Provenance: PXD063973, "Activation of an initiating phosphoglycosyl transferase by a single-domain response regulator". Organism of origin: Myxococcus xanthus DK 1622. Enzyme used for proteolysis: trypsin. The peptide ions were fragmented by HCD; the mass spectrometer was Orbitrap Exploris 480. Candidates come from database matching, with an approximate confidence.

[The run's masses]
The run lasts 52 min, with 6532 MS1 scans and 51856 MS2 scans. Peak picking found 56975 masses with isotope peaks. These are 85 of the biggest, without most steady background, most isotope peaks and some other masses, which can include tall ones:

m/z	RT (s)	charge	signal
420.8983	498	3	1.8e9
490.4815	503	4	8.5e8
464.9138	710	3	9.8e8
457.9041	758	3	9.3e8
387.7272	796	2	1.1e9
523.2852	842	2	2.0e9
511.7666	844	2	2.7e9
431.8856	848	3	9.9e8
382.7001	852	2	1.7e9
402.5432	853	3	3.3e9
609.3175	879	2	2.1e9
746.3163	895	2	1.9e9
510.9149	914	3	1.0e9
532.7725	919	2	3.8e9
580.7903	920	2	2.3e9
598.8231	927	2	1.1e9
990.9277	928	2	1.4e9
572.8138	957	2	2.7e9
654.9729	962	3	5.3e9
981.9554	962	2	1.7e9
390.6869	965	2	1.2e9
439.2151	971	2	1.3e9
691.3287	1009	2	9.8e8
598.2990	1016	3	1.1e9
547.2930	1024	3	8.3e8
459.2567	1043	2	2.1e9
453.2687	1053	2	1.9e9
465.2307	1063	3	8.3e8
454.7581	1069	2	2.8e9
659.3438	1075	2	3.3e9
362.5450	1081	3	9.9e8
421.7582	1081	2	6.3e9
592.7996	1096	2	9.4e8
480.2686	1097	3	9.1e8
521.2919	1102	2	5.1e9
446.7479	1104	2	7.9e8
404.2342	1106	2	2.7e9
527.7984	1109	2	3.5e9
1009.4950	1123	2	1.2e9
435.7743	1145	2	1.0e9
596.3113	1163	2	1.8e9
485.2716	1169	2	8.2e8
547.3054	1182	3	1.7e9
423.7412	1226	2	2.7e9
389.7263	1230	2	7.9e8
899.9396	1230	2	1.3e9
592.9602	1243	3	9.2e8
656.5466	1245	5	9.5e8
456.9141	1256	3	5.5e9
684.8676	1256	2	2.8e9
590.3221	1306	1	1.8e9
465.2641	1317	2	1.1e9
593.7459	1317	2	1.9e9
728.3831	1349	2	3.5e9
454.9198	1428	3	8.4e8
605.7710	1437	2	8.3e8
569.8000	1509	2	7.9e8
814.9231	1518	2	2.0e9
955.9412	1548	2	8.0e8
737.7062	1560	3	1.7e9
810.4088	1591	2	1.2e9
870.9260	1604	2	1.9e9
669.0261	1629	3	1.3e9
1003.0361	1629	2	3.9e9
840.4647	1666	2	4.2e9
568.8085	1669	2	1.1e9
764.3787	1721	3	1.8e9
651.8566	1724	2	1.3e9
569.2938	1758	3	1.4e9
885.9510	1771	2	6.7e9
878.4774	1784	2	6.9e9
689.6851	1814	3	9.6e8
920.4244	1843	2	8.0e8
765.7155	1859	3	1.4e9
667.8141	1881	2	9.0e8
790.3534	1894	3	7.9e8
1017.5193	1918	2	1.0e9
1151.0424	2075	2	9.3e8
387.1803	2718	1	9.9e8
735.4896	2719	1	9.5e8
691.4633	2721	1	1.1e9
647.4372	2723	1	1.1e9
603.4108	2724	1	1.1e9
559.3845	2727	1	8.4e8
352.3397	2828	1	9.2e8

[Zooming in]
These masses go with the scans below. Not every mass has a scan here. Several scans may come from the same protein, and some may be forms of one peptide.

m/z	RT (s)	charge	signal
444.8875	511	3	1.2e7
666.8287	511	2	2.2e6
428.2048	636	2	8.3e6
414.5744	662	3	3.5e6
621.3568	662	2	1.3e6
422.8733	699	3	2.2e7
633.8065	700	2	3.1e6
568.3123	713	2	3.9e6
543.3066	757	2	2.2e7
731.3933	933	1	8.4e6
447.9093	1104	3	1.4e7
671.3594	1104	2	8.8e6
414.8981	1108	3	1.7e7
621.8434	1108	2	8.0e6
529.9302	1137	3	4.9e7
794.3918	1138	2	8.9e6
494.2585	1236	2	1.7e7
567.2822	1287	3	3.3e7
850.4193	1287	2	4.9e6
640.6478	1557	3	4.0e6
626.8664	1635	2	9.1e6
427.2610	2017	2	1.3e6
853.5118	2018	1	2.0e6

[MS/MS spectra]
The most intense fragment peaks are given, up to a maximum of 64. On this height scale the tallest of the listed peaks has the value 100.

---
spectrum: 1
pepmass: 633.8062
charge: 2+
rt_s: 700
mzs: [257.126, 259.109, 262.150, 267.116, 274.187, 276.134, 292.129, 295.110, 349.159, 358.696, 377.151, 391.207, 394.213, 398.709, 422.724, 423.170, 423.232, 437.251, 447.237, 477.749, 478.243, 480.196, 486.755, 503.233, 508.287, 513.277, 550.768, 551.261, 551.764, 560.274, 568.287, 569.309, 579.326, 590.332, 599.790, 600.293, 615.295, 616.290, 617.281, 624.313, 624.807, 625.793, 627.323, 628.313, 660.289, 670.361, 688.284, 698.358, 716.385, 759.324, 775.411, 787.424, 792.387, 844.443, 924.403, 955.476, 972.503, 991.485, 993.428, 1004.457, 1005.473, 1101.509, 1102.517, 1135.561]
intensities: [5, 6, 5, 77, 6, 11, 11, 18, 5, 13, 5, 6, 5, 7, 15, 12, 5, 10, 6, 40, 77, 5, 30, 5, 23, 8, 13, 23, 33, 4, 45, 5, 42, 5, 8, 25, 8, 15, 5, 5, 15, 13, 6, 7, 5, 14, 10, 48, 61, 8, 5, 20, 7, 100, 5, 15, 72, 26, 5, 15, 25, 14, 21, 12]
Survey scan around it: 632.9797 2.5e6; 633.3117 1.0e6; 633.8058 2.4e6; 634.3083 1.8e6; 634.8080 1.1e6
Annotated peaks: 274.187 y2 +VR; 437.251 y3 +Y; 508.287 y4 +A; 579.326 y5 +A; 716.385 y6 +H; 358.696 y6 2+; 787.424 y7 +A; 394.213 y7 2+; 844.443 y8 +G; 422.724 y8 2+; 972.503 y9 +Q; 486.755 y9 2+; 1135.561 y10 +Y; 568.287 y10 2+; 295.110 b2 +MY; 423.170 b3 +Q; 480.196 b4 +G; 688.284 b6 +AH; 759.324 b7 +A; 993.428 b9 +AY; 955.476 y9-NH3; 478.243 y9-NH3 2+; 267.116 a2; 660.289 a6; 624.807 p-H2O 2+; 257.126 int(QGA); 292.129 int(YQ)
Peptide: MYQGAHAAYVR (confident, 99%)
From: Uncharacterized protein (MXAN_0816, Q1DE44)

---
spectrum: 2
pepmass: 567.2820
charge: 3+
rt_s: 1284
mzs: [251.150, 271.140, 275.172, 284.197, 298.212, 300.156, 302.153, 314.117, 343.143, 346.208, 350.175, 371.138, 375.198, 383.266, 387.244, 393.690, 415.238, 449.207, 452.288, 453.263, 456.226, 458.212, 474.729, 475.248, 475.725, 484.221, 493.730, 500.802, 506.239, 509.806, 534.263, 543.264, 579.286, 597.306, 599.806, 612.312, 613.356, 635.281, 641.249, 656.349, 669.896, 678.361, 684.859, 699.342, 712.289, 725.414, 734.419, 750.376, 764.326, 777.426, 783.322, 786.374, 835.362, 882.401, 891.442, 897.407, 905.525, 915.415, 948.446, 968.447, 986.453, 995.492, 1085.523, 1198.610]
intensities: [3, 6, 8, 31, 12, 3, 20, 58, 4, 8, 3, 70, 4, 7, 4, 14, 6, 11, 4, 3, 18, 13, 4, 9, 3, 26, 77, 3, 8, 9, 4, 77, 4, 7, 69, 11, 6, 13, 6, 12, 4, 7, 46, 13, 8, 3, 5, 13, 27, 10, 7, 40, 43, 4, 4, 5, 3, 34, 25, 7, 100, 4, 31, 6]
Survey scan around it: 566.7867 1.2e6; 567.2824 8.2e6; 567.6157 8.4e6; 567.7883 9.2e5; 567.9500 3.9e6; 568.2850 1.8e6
Annotated peaks: 275.172 y3 +AGK; 346.208 y4 +A; 475.248 y5 +E; 612.312 y6 +H; 699.342 y7 +S; 350.175 y7 2+; 786.374 y8 +S; 393.690 y8 2+; 915.415 y9 +E; 458.212 y9 2+; 986.453 y10 +A; 493.730 y10 2+; 1085.523 y11 +V; 543.264 y11 2+; 1198.610 y12 +L; 599.806 y12 2+; 656.349 y13 2+ +L; 684.859 y14 2+ +G; 750.376 y15 2+ +M; 897.407 y9-H2O; 449.207 y9-H2O 2+; 968.447 y10-H2O; 534.263 y11-H2O 2+; 314.117 b3-H2O; 371.138 b4-H2O; 484.221 b5-H2O; 597.306 b6-H2O; 284.197 int(GLL); 300.156 int(VAE); 302.153 int(MGL); 383.266 int(GLLV); 415.238 int(MGLL)
Peptide: EAMGLLVAESSHEAAGK (confident, 99%)
From: Uncharacterized protein (MXAN_0816, Q1DE44)

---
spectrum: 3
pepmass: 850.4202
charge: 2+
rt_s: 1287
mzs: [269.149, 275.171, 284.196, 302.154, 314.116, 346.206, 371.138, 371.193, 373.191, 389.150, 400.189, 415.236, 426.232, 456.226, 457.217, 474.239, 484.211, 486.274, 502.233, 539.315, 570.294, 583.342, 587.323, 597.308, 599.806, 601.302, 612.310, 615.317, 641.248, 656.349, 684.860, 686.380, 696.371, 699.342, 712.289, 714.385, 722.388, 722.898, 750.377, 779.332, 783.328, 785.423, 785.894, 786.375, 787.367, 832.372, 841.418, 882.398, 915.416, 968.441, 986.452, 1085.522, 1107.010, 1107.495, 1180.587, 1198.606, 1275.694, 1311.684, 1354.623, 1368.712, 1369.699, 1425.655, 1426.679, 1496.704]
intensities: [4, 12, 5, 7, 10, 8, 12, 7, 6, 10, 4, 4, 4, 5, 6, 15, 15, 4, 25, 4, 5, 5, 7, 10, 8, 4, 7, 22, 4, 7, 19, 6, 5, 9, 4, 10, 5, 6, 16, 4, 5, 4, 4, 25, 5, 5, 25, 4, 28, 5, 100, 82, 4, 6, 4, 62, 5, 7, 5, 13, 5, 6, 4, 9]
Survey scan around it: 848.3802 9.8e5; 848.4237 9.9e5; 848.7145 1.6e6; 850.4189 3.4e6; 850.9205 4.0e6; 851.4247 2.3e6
The same neutral mass as scan 2, in a different charge state and at about the same time. Recurring here: scan 2's y9, y10, y11, y12, y12 2+, y13 2+, y14 2+ and y15 2+.
Annotated peaks: 275.171 y3 +AGK; 346.206 y4 +A; 612.310 y6 +HE; 699.342 y7 +S; 786.375 y8 +S; 915.416 y9 +E; 986.452 y10 +A; 1085.522 y11 +V; 1198.606 y12 +L; 599.806 y12 2+; 1311.684 y13 +L; 656.349 y13 2+; 1368.712 y14 +G; 684.860 y14 2+; 750.377 y15 2+ +M; 785.894 y16 2+ +A; 389.150 b4; 502.233 b5 +L; 615.317 b6 +L; 714.385 b7 +V; 785.423 b8 +A; 1354.623 b13; 1425.655 b14 +A; 1496.704 b15 +A; 968.441 y10-H2O; 1180.587 y12-H2O; 314.116 b3-H2O; 371.138 b4-H2O; 597.308 b6-H2O; 696.371 b7-H2O; 474.239 a5; 587.323 a6; 841.418 p-H2O 2+; 284.196 int(GLL); 302.154 int(MGL); 373.191 int(AMGL); 415.236 int(MGLL)
Peptide: EAMGLLVAESSHEAAGK (confident, 99%)
From: Uncharacterized protein (MXAN_0816, Q1DE44)

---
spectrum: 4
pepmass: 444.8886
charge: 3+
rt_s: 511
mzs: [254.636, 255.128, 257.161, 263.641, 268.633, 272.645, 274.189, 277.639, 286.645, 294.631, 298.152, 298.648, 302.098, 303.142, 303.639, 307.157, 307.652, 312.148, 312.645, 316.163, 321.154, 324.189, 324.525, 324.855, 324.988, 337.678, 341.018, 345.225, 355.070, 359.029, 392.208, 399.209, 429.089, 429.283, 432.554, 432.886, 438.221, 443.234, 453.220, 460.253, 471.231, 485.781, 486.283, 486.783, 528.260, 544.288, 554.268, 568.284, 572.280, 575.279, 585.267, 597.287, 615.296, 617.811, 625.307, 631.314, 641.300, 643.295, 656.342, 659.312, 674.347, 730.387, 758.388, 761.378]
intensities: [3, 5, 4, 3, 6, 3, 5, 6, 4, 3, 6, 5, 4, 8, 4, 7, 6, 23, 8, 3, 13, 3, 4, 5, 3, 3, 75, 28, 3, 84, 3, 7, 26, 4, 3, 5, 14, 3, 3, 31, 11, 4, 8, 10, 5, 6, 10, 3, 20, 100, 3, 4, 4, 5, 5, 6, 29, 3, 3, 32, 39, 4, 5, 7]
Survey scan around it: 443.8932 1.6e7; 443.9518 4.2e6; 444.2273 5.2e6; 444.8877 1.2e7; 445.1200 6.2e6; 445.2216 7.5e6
Annotated peaks: 274.189 y2 +VR; 345.225 y3 +A; 460.253 y4 +D; 575.279 y5 +D; 674.347 y6 +V; 337.678 y6 2+; 761.378 y7 +S; 471.231 b4; 572.280 b5 +T; 286.645 b5 2+; 659.312 b6 +S; 758.388 b7 +V; 257.161 y2-NH3; 656.342 y6-H2O; 453.220 b4-H2O; 554.268 b5-H2O; 277.639 b5-H2O 2+; 641.300 b6-H2O; 321.154 b6-H2O 2+; 443.234 a4; 544.288 a5; 631.314 a6; 730.387 a7; 302.098 int(DDA)
Peptide: ERANTSVDDAVR (confident, 99%)
From: Uncharacterized protein (MXAN_0816, Q1DE44)

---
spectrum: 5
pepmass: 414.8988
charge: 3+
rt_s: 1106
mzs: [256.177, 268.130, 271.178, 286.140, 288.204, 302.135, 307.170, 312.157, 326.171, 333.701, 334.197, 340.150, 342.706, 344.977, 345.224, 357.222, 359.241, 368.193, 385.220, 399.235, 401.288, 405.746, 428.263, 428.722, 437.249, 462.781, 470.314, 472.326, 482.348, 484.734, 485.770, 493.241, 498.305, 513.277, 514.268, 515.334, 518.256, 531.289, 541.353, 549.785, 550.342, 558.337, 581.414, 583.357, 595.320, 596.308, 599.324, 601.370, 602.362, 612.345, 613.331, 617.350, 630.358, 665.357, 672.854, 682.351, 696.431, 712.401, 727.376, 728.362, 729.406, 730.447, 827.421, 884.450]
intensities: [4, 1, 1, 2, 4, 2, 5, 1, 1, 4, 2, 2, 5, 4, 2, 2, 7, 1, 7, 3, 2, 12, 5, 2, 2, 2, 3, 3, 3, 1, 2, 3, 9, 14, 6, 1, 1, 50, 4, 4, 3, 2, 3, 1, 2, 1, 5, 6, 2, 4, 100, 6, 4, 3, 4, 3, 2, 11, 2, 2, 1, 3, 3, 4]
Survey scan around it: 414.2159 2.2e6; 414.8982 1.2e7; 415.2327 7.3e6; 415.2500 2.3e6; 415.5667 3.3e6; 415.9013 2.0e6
Annotated peaks: 359.241 y3 +LAR; 531.289 y5 +DG; 630.358 y6 +V; 256.177 b2 +VR; 385.220 b3 +E; 498.305 b4 +L; 613.331 b5 +D; 307.170 b5 2+; 712.401 b6 +V; 827.421 b7 +D; 884.450 b8 +G; 399.235 y4-NH3; 513.277 y5-H2O; 514.268 y5-NH3; 612.345 y6-H2O; 727.376 y7-H2O; 728.362 y7-NH3; 368.193 b3-NH3; 595.320 b5-H2O; 596.308 b5-NH3; 357.222 a3; 286.140 int(DGL)
Peptide: VRELDVDGLAR (confident, 98%)
From: Uncharacterized protein (MXAN_0816, Q1DE44)

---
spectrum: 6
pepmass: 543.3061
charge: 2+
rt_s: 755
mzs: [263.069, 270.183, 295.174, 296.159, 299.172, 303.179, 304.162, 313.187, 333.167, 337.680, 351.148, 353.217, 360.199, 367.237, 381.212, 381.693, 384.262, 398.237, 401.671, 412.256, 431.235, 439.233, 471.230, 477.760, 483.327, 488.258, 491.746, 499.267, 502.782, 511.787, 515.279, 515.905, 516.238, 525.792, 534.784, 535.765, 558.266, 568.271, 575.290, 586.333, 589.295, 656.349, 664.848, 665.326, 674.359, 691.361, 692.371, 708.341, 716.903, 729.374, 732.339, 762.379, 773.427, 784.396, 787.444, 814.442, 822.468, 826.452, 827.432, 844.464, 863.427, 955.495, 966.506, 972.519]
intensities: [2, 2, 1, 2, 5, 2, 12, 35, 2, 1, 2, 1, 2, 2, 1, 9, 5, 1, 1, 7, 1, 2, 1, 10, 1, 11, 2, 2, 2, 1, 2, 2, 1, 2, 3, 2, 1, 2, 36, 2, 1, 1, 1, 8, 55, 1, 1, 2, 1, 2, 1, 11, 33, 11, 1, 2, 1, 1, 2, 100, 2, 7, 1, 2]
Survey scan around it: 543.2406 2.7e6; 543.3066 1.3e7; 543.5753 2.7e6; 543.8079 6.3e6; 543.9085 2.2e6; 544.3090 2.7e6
Annotated peaks: 303.179 y3 +GAR; 431.235 y4 +Q; 488.258 y5 +G; 575.290 y6 +S; 674.359 y7 +V; 337.680 y7 2+; 773.427 y8 +V; 844.464 y9 +A; 972.519 y10 +Q; 313.187 b3 +LQA; 412.256 b4 +V; 471.230 y5-NH3; 558.266 y6-NH3; 656.349 y7-H2O; 826.452 y9-H2O; 827.432 y9-NH3; 955.495 y10-NH3; 477.760 y10-H2O 2+; 295.174 b3-H2O; 296.159 b3-NH3; 384.262 a4; 270.183 int(AVV); 299.172 int(QAV); 398.237 int(QAVV)
Peptide: LQAVVSGQGAR (confident, 99%)
From: Uncharacterized protein (MXAN_0816, Q1DE44)
Probably mixed in: M[+15.9949]DTYTHTPPEYTR, charge 3, m/z 543.24; its peaks: 263.069 b2; 439.233 y3; 568.271 y4; 665.326 y5; 762.379 y6; 863.427 y7

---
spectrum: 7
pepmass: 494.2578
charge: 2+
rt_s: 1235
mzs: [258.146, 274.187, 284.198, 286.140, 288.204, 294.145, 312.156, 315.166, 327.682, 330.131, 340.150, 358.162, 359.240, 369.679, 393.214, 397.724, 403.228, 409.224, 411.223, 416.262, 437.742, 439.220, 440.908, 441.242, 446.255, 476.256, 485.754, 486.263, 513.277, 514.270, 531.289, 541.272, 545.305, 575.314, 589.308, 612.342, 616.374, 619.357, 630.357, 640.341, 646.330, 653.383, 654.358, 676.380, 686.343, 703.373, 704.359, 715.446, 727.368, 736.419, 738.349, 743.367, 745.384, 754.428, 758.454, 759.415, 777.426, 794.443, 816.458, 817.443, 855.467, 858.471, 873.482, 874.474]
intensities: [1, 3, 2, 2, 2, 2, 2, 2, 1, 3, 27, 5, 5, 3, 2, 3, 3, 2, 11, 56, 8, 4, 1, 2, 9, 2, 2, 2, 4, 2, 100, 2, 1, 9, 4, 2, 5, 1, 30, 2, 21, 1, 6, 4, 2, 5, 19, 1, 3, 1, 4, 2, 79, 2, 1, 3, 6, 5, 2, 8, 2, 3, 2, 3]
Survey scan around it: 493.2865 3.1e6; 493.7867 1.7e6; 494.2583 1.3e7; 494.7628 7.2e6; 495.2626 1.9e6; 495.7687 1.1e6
Compared with scan 5, this peptide measures about 255.17 Da lighter. Shared peaks include that scan's y3, y5 and y6. Shifted by that mass: scan 5's b5 to 358.162 (b3 here).
Annotated peaks: 359.240 y3 +LAR; 416.262 y4 +G; 531.289 y5 +D; 630.357 y6 +V; 745.384 y7 +D; 858.471 y8 +L; 358.162 b3 +ELD; 513.277 y5-H2O; 612.342 y6-H2O; 727.368 y7-H2O; 340.150 b3-H2O; 439.220 b4-H2O; 286.140 int(DGL); 330.131 int(DVD)
Peptide: ELDVDGLAR (fairly confident, 95%)
From: Uncharacterized protein (MXAN_0816, Q1DE44)

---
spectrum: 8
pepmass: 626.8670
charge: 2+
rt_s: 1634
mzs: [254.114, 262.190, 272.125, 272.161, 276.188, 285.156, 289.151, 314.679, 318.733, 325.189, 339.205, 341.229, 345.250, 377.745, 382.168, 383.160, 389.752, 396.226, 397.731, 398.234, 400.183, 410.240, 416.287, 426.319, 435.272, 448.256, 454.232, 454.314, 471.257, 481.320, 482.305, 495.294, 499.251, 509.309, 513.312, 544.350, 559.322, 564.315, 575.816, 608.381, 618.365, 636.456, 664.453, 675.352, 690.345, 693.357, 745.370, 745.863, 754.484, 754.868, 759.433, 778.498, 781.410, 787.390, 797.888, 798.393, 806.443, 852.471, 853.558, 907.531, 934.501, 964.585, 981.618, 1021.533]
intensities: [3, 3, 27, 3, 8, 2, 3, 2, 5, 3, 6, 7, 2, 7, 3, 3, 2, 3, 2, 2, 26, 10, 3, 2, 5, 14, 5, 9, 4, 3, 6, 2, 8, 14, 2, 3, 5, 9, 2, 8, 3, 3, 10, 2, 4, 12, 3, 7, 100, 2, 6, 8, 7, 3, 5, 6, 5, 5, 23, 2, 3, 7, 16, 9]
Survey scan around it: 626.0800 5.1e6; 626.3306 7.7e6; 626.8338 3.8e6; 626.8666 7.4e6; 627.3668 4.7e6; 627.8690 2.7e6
Annotated peaks: 345.250 y3 +VVK; 416.287 y4 +A; 544.350 y5 +Q; 754.484 y7 +PL; 377.745 y7 2+; 853.558 y8 +V; 981.618 y9 +Q; 272.125 b3 +DGV; 400.183 b4 +Q; 499.251 b5 +V; 964.585 y9-NH3; 254.114 b3-H2O; 383.160 b4-NH3; 471.257 a5; 285.156 int(GVQ); 325.189 int(QVP); 339.205 int(PLQ); 410.240 int(PLQA); 509.309 int(PLQAV); 608.381 int(PLQAVV)
Peptide: DGVQVPLQAVVK (confident, 99%)
From: Uncharacterized protein (MXAN_0816, Q1DE44)
Probably mixed in: AIRIPLNESQDDKSQIEEFIR, charge 4, m/z 626.08; its peaks: 341.229 b3; 435.272 y3; 454.314 b4; 564.315 y4; 664.453 b6; 693.357 y5; 778.498 b7; 806.443 y6; 934.501 y7; 1021.533 y8

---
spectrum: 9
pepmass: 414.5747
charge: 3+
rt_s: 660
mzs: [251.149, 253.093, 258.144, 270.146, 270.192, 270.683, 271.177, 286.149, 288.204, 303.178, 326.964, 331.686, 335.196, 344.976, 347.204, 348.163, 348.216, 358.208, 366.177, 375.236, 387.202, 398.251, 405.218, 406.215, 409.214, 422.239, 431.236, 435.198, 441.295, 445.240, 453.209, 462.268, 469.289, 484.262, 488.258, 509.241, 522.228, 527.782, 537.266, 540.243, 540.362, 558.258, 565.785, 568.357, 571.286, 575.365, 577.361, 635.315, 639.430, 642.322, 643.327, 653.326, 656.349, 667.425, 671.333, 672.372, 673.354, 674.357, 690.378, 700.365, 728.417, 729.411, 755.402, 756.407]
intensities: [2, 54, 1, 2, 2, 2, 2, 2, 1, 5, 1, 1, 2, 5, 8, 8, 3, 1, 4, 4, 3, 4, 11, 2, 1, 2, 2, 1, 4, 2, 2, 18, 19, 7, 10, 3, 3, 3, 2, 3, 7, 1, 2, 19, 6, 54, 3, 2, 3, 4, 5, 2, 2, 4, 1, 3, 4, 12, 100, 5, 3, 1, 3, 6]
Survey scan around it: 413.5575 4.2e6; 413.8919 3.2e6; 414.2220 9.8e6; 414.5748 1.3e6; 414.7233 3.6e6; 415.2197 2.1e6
Against scan 6, this peptide measures about 156.10 Da heavier. The peaks in common include that scan's y3, y4, y5 and y7. Moved by the same mass: that scan's b3 to 469.289 (b4 here), b4 to 568.357 (b5 here).
Annotated peaks: 303.178 y3 +GAR; 431.236 y4 +Q; 488.258 y5 +G; 674.357 y7 +VS; 270.192 b2 +RL; 398.251 b3 +Q; 469.289 b4 +A; 568.357 b5 +V; 667.425 b6 +V; 286.149 y3-NH3; 558.258 y6-NH3; 656.349 y7-H2O; 756.407 y8-NH3; 441.295 a4; 540.362 a5; 639.430 a6
Peptide: RLQAVVSGQGAR (confident, 99%)
From: Uncharacterized protein (MXAN_0816, Q1DE44)
Probably mixed in: HDLSSLR, charge 2, m/z 414.22; its peaks: 253.093 b2; 288.204 y2; 366.177 b3; 375.236 y3; 453.209 b4; 462.268 y4; 540.243 b5; 653.326 b6; 690.378 y6

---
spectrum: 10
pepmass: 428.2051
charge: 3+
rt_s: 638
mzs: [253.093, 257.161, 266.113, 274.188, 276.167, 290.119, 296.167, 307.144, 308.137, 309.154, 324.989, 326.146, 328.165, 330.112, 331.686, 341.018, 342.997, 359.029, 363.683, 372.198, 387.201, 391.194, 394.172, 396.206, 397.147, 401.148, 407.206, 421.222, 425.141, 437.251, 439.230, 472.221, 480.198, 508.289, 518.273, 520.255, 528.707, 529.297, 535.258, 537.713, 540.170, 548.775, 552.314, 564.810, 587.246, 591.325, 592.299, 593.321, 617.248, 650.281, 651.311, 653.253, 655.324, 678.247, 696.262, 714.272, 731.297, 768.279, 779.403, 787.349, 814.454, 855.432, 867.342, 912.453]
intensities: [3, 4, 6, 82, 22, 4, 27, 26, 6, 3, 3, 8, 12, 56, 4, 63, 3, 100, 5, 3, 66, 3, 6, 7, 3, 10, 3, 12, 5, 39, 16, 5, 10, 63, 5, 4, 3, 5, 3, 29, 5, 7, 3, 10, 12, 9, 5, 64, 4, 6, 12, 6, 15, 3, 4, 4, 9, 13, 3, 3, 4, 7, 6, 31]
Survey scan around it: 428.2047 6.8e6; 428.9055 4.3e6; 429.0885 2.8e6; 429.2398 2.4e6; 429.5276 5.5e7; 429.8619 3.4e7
Relative to scan 1, this peptide measures about 16.00 Da heavier. The peaks in common include scan 1's y2, y3 and y4.
Annotated peaks: 274.188 y2 +VR; 437.251 y3 +Y; 508.289 y4 +A; 257.161 y2-NH3
Peptide: M[+15.9949]YQGAHAAYVR (leaning, 80%); alternatively none of these (doubtful, 20%)
From: Uncharacterized protein (MXAN_0816, Q1DE44), if the peptide is right

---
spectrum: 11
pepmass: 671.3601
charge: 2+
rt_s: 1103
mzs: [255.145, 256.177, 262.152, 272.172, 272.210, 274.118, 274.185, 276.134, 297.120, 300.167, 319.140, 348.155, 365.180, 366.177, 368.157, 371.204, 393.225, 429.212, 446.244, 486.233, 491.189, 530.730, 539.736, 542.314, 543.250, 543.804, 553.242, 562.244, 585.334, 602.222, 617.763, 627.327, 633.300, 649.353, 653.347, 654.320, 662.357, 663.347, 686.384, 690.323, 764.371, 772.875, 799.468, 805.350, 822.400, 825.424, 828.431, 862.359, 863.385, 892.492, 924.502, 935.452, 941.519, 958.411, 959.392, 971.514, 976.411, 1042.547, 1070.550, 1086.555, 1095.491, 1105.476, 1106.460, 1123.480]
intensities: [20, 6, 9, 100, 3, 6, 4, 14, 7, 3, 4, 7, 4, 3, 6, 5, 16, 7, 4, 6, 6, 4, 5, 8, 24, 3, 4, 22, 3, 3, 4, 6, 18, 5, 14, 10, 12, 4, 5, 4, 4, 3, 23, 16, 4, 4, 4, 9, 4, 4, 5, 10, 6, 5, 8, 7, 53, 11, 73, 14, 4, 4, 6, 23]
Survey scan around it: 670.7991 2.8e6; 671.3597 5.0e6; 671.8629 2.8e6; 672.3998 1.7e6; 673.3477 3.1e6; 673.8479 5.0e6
Annotated peaks: 272.172 y2 +PR; 585.334 y5 +ALE; 686.384 y6 +T; 799.468 y7 +L; 971.514 y9 +GD; 1086.555 y10 +D; 256.177 b2 +VR; 371.204 b3 +D; 543.250 b5 +GD; 828.431 b8 +LTA; 941.519 b9 +L; 1070.550 b10 +E; 255.145 y2-NH3; 1042.547 a10; 662.357 p-H2O 2+
Peptide: VRDGDLTALEPR (confident, 99%)
From: Uncharacterized protein (MXAN_0816, Q1DE44)

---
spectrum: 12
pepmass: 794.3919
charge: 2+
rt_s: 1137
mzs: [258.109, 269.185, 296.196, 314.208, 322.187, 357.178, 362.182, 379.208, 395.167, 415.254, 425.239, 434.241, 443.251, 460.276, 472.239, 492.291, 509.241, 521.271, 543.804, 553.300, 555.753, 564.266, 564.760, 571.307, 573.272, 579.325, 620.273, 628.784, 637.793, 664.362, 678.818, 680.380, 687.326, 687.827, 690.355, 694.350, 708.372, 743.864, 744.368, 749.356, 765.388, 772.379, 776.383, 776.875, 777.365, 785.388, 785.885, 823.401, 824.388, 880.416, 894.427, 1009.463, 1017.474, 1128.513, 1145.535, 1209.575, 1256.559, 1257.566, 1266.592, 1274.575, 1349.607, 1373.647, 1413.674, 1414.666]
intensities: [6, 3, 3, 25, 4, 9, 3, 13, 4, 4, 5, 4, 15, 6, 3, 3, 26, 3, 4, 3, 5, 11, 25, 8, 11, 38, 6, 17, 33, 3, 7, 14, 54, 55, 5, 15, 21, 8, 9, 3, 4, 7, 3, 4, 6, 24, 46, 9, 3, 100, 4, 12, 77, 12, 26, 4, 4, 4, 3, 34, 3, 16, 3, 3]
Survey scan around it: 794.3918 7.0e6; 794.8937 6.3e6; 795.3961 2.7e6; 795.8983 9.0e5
Annotated peaks: 322.187 y2 +FR; 379.208 y3 +G; 492.291 y4 +L; 579.325 y5 +S; 694.350 y6 +D; 823.401 y7 +E; 880.416 y8 +G; 1017.474 y9 +H; 509.241 y9 2+; 1145.535 y10 +Q; 573.272 y10 2+; 1274.575 y11 +E; 637.793 y11 2+; 1373.647 y12 +V; 687.326 y12 2+; 743.864 y13 2+ +L; 314.208 b3 +TLV; 443.251 b4 +E; 571.307 b5 +Q; 708.372 b6 +H; 765.388 b7 +G; 894.427 b8 +E; 1009.463 b9 +D; 1209.575 b11 +SL; 1266.592 b12 +G; 1413.674 b13 +F; 362.182 y3-NH3; 1128.513 y10-NH3; 564.266 y10-H2O 2+; 564.760 y10-NH3 2+; 1256.559 y11-H2O; 628.784 y11-H2O 2+; 678.818 y12-NH3 2+; 296.196 b3-H2O; 425.239 b4-H2O; 553.300 b5-H2O; 690.355 b6-H2O; 415.254 a4; 785.388 p-H2O 2+; 785.885 p-NH3 2+; 258.109 int(EQ); 357.178 int(VEQ); 395.167 int(EQH); 687.827 y12 2+ isotope; 744.368 y13 2+ isotope; 1257.566 y11-H2O isotope; 1414.666 b13 isotope
Peptide: TLVEQHGEDSLGFR (confident, 99%)
From: Uncharacterized protein (MXAN_0816, Q1DE44)

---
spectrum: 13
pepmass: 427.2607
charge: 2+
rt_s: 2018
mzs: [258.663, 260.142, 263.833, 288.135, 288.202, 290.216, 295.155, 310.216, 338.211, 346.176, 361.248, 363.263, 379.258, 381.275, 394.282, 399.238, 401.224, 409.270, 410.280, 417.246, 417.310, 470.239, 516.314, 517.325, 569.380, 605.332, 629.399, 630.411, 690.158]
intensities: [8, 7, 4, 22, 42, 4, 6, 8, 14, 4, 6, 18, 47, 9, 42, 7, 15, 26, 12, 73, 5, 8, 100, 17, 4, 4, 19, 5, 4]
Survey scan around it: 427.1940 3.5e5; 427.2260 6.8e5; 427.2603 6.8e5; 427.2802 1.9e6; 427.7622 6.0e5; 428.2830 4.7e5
Annotated peaks: 288.202 y2 +LR; 417.246 y3 +E; 516.314 y4 +V; 258.663 y4 2+; 629.399 y5 +I; 338.211 b3 +[-17.0265]-QLI; 399.238 y3-H2O; 310.216 a3
Peptide: [-17.0265]-QLIVELR (confident, 98%)
From: Uncharacterized protein (MXAN_0816, Q1DE44)

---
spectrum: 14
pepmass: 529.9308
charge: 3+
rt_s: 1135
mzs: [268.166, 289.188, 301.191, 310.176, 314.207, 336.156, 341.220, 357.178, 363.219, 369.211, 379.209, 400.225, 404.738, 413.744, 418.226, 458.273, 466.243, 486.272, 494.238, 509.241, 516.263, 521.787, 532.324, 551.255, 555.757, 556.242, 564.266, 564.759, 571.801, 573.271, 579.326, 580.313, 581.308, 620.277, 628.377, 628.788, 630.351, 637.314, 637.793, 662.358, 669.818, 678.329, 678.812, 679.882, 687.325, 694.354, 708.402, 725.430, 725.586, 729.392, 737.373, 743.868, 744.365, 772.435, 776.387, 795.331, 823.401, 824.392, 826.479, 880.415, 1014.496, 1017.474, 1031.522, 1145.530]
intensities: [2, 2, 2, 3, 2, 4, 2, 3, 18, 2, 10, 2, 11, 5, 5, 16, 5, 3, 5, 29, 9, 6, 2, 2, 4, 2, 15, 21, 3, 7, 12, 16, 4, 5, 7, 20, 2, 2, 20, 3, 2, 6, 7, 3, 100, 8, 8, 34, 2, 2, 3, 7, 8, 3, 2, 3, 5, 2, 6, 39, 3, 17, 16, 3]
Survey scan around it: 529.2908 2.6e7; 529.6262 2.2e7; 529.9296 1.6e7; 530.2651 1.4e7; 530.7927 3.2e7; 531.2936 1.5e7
The same neutral mass as scan 12, in a different charge state and at about the same time. The peaks in common include that scan's y8, y9, y9 2+, y10, y10 2+, y11 2+, y12 2+ and y13 2+.
Annotated peaks: 379.209 y3 +GFR; 579.326 y5 +SL; 694.354 y6 +D; 823.401 y7 +E; 880.415 y8 +G; 1017.474 y9 +H; 509.241 y9 2+; 1145.530 y10 +Q; 573.271 y10 2+; 637.793 y11 2+ +E; 687.325 y12 2+ +V; 743.868 y13 2+ +L; 314.207 b3 +TLV; 564.266 y10-H2O 2+; 564.759 y10-NH3 2+; 628.788 y11-H2O 2+; 678.812 y12-NH3 2+; 357.178 int(VEQ); 494.238 int(VEQH); 744.365 y13 2+ isotope
Peptide: TLVEQHGEDSLGFR (confident, 99%)
From: Uncharacterized protein (MXAN_0816, Q1DE44)
Probably mixed in: EVVVKPGTNMIEAAK, charge 3, m/z 529.29; its peaks: 289.188 y3; 418.226 y4; 662.358 y6; 1031.522 y10

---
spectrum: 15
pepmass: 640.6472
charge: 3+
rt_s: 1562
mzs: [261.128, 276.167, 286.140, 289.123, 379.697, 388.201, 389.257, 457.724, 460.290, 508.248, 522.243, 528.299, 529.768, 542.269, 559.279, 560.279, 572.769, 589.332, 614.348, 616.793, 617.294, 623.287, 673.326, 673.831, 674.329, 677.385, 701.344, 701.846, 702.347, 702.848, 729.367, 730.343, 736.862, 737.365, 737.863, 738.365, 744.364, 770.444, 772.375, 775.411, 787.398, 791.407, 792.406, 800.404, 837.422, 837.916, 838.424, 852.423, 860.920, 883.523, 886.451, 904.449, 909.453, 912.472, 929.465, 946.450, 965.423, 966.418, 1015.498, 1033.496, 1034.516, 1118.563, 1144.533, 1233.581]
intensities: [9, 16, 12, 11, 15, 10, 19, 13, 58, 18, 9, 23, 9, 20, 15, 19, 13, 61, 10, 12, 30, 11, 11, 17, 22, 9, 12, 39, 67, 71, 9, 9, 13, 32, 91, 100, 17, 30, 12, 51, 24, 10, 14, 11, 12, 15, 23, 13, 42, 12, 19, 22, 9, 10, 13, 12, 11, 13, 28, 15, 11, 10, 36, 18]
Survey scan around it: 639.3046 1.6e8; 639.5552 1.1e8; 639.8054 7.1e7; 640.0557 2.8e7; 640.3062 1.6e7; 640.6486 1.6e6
Annotated peaks: 276.167 y2 +TR; 389.257 y3 +L; 460.290 y4 +A; 589.332 y5 +E; 775.411 y6 +W; 904.449 y7 +E; 1033.496 y8 +E; 860.920 y14 2+; 909.453 y15 2+ +P; 886.451 b8; 1015.498 b9 +E; 508.248 b9 2+; 1144.533 b10 +E; 572.769 b10 2+; 730.343 b12 2+ +WE; 379.697 y6-NH3 2+; 623.287 y10-H2O 2+
Peptide: TPPRGFTEEEWEALTR selected as M+1 (confident, 99%)
From: Uncharacterized protein (MXAN_0816, Q1DE44)

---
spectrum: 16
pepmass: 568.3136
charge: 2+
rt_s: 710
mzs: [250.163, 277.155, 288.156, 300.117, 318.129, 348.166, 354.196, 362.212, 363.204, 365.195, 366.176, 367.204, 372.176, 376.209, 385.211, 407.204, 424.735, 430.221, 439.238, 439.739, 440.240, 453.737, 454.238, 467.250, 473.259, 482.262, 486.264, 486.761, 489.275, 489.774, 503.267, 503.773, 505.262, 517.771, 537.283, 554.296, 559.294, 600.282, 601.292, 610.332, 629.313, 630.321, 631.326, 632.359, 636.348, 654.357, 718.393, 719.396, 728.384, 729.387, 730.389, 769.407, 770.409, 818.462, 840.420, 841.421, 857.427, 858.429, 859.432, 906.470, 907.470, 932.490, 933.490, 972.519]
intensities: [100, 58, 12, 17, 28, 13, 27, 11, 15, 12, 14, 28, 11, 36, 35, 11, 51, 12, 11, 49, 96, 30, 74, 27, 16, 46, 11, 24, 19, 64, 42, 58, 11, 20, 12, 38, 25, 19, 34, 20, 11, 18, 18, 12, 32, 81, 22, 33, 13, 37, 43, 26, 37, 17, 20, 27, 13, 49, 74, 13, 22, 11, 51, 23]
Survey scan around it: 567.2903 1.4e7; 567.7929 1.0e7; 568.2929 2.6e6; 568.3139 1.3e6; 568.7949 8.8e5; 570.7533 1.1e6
Annotated peaks: 288.156 y3 +PAT; 385.211 y4 +P; 482.262 y5 +P; 654.357 b6; 376.209 b7 2+ +P; 424.735 b8 2+ +P; 473.259 b9 2+ +P; 636.348 b6-H2O; 363.204 int(PPPA); 454.238 int(ERPA)
Peptide: VERPATPPPAT (fairly confident, 85%); alternatively VERAPTPPPAT (doubtful, 5%)
Two adjacent residues could be the other way round.
From: Uncharacterized protein (MXAN_0816, Q1DE44)

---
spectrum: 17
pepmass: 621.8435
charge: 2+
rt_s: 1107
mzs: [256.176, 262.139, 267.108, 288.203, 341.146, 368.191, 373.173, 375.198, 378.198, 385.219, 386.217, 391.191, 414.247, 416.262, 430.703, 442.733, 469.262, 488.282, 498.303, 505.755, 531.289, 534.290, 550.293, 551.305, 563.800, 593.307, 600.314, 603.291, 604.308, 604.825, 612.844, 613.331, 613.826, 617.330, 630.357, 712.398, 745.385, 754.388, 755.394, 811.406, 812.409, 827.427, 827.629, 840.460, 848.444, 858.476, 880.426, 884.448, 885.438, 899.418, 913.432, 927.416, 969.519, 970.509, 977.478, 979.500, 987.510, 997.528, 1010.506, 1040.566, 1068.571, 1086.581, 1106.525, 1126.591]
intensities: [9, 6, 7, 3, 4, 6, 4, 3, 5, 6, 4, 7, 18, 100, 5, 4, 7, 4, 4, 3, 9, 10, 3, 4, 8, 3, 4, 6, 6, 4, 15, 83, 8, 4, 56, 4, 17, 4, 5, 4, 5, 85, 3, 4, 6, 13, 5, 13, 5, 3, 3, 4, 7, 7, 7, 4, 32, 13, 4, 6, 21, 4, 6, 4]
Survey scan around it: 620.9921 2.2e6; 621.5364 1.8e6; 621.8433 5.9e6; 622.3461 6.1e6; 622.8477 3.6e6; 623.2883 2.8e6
The same neutral mass as scan 5, in a different charge state and at about the same time. The peaks in common include that scan's b3, b4, b5, b6, b7, b8, y5 and y6.
Annotated peaks: 416.262 y4; 531.289 y5 +D; 630.357 y6 +V; 745.385 y7 +D; 858.476 y8 +L; 987.510 y9 +E; 256.176 b2 +VR; 385.219 b3 +E; 498.303 b4 +L; 613.331 b5 +D; 712.398 b6 +V; 827.427 b7 +D; 884.448 b8 +G; 997.528 b9 +L; 1068.571 b10 +A; 840.460 y8-H2O; 1126.591 y10-NH3; 563.800 y10-NH3 2+; 368.191 b3-NH3; 612.844 p-H2O 2+
Peptide: VRELDVDGLAR (confident, 99%)
From: Uncharacterized protein (MXAN_0816, Q1DE44)

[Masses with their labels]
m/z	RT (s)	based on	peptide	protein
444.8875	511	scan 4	ERANTSVDDAVR	Uncharacterized protein (Q1DE44)
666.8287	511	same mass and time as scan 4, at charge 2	ERANTSVDDAVR	Uncharacterized protein (Q1DE44)
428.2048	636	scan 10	M[+15.9949]YQGAHAAYVR (uncertain)	Uncharacterized protein (Q1DE44), if the peptide is right
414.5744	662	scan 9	RLQAVVSGQGAR	Uncharacterized protein (Q1DE44)
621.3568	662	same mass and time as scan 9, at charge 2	RLQAVVSGQGAR	Uncharacterized protein (Q1DE44)
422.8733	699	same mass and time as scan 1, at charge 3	MYQGAHAAYVR	Uncharacterized protein (Q1DE44)
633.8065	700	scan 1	MYQGAHAAYVR	Uncharacterized protein (Q1DE44)
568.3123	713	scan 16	VERPATPPPAT	Uncharacterized protein (Q1DE44)
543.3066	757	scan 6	LQAVVSGQGAR	Uncharacterized protein (Q1DE44)
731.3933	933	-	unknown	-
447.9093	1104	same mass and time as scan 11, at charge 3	VRDGDLTALEPR	Uncharacterized protein (Q1DE44)
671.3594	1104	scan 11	VRDGDLTALEPR	Uncharacterized protein (Q1DE44)
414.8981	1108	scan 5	VRELDVDGLAR	Uncharacterized protein (Q1DE44)
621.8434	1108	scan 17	VRELDVDGLAR	Uncharacterized protein (Q1DE44)
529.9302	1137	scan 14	TLVEQHGEDSLGFR	Uncharacterized protein (Q1DE44)
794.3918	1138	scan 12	TLVEQHGEDSLGFR	Uncharacterized protein (Q1DE44)
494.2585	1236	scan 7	ELDVDGLAR	Uncharacterized protein (Q1DE44)
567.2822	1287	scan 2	EAMGLLVAESSHEAAGK	Uncharacterized protein (Q1DE44)
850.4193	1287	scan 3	EAMGLLVAESSHEAAGK	Uncharacterized protein (Q1DE44)
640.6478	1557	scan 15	TPPRGFTEEEWEALTR selected as M+1	Uncharacterized protein (Q1DE44)
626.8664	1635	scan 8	DGVQVPLQAVVK	Uncharacterized protein (Q1DE44)
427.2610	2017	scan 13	[-17.0265]-QLIVELR	Uncharacterized protein (Q1DE44)
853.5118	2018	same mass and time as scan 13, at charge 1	[-17.0265]-QLIVELR	Uncharacterized protein (Q1DE44)

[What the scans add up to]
- Scans 1, 2, 3, 4, 5, 6, 7, 8, 9, 11, 12, 13, 14, 15, 16 and 17: 13 peptides of Uncharacterized protein (MXAN_0816, Q1DE44). These scans cover residues 106-117, 352-363, 391-402, 456-466, 482-495, 546-561, 572-601, 629-645 and 786-796 of its 796 residues. Scan 10 may belong here too.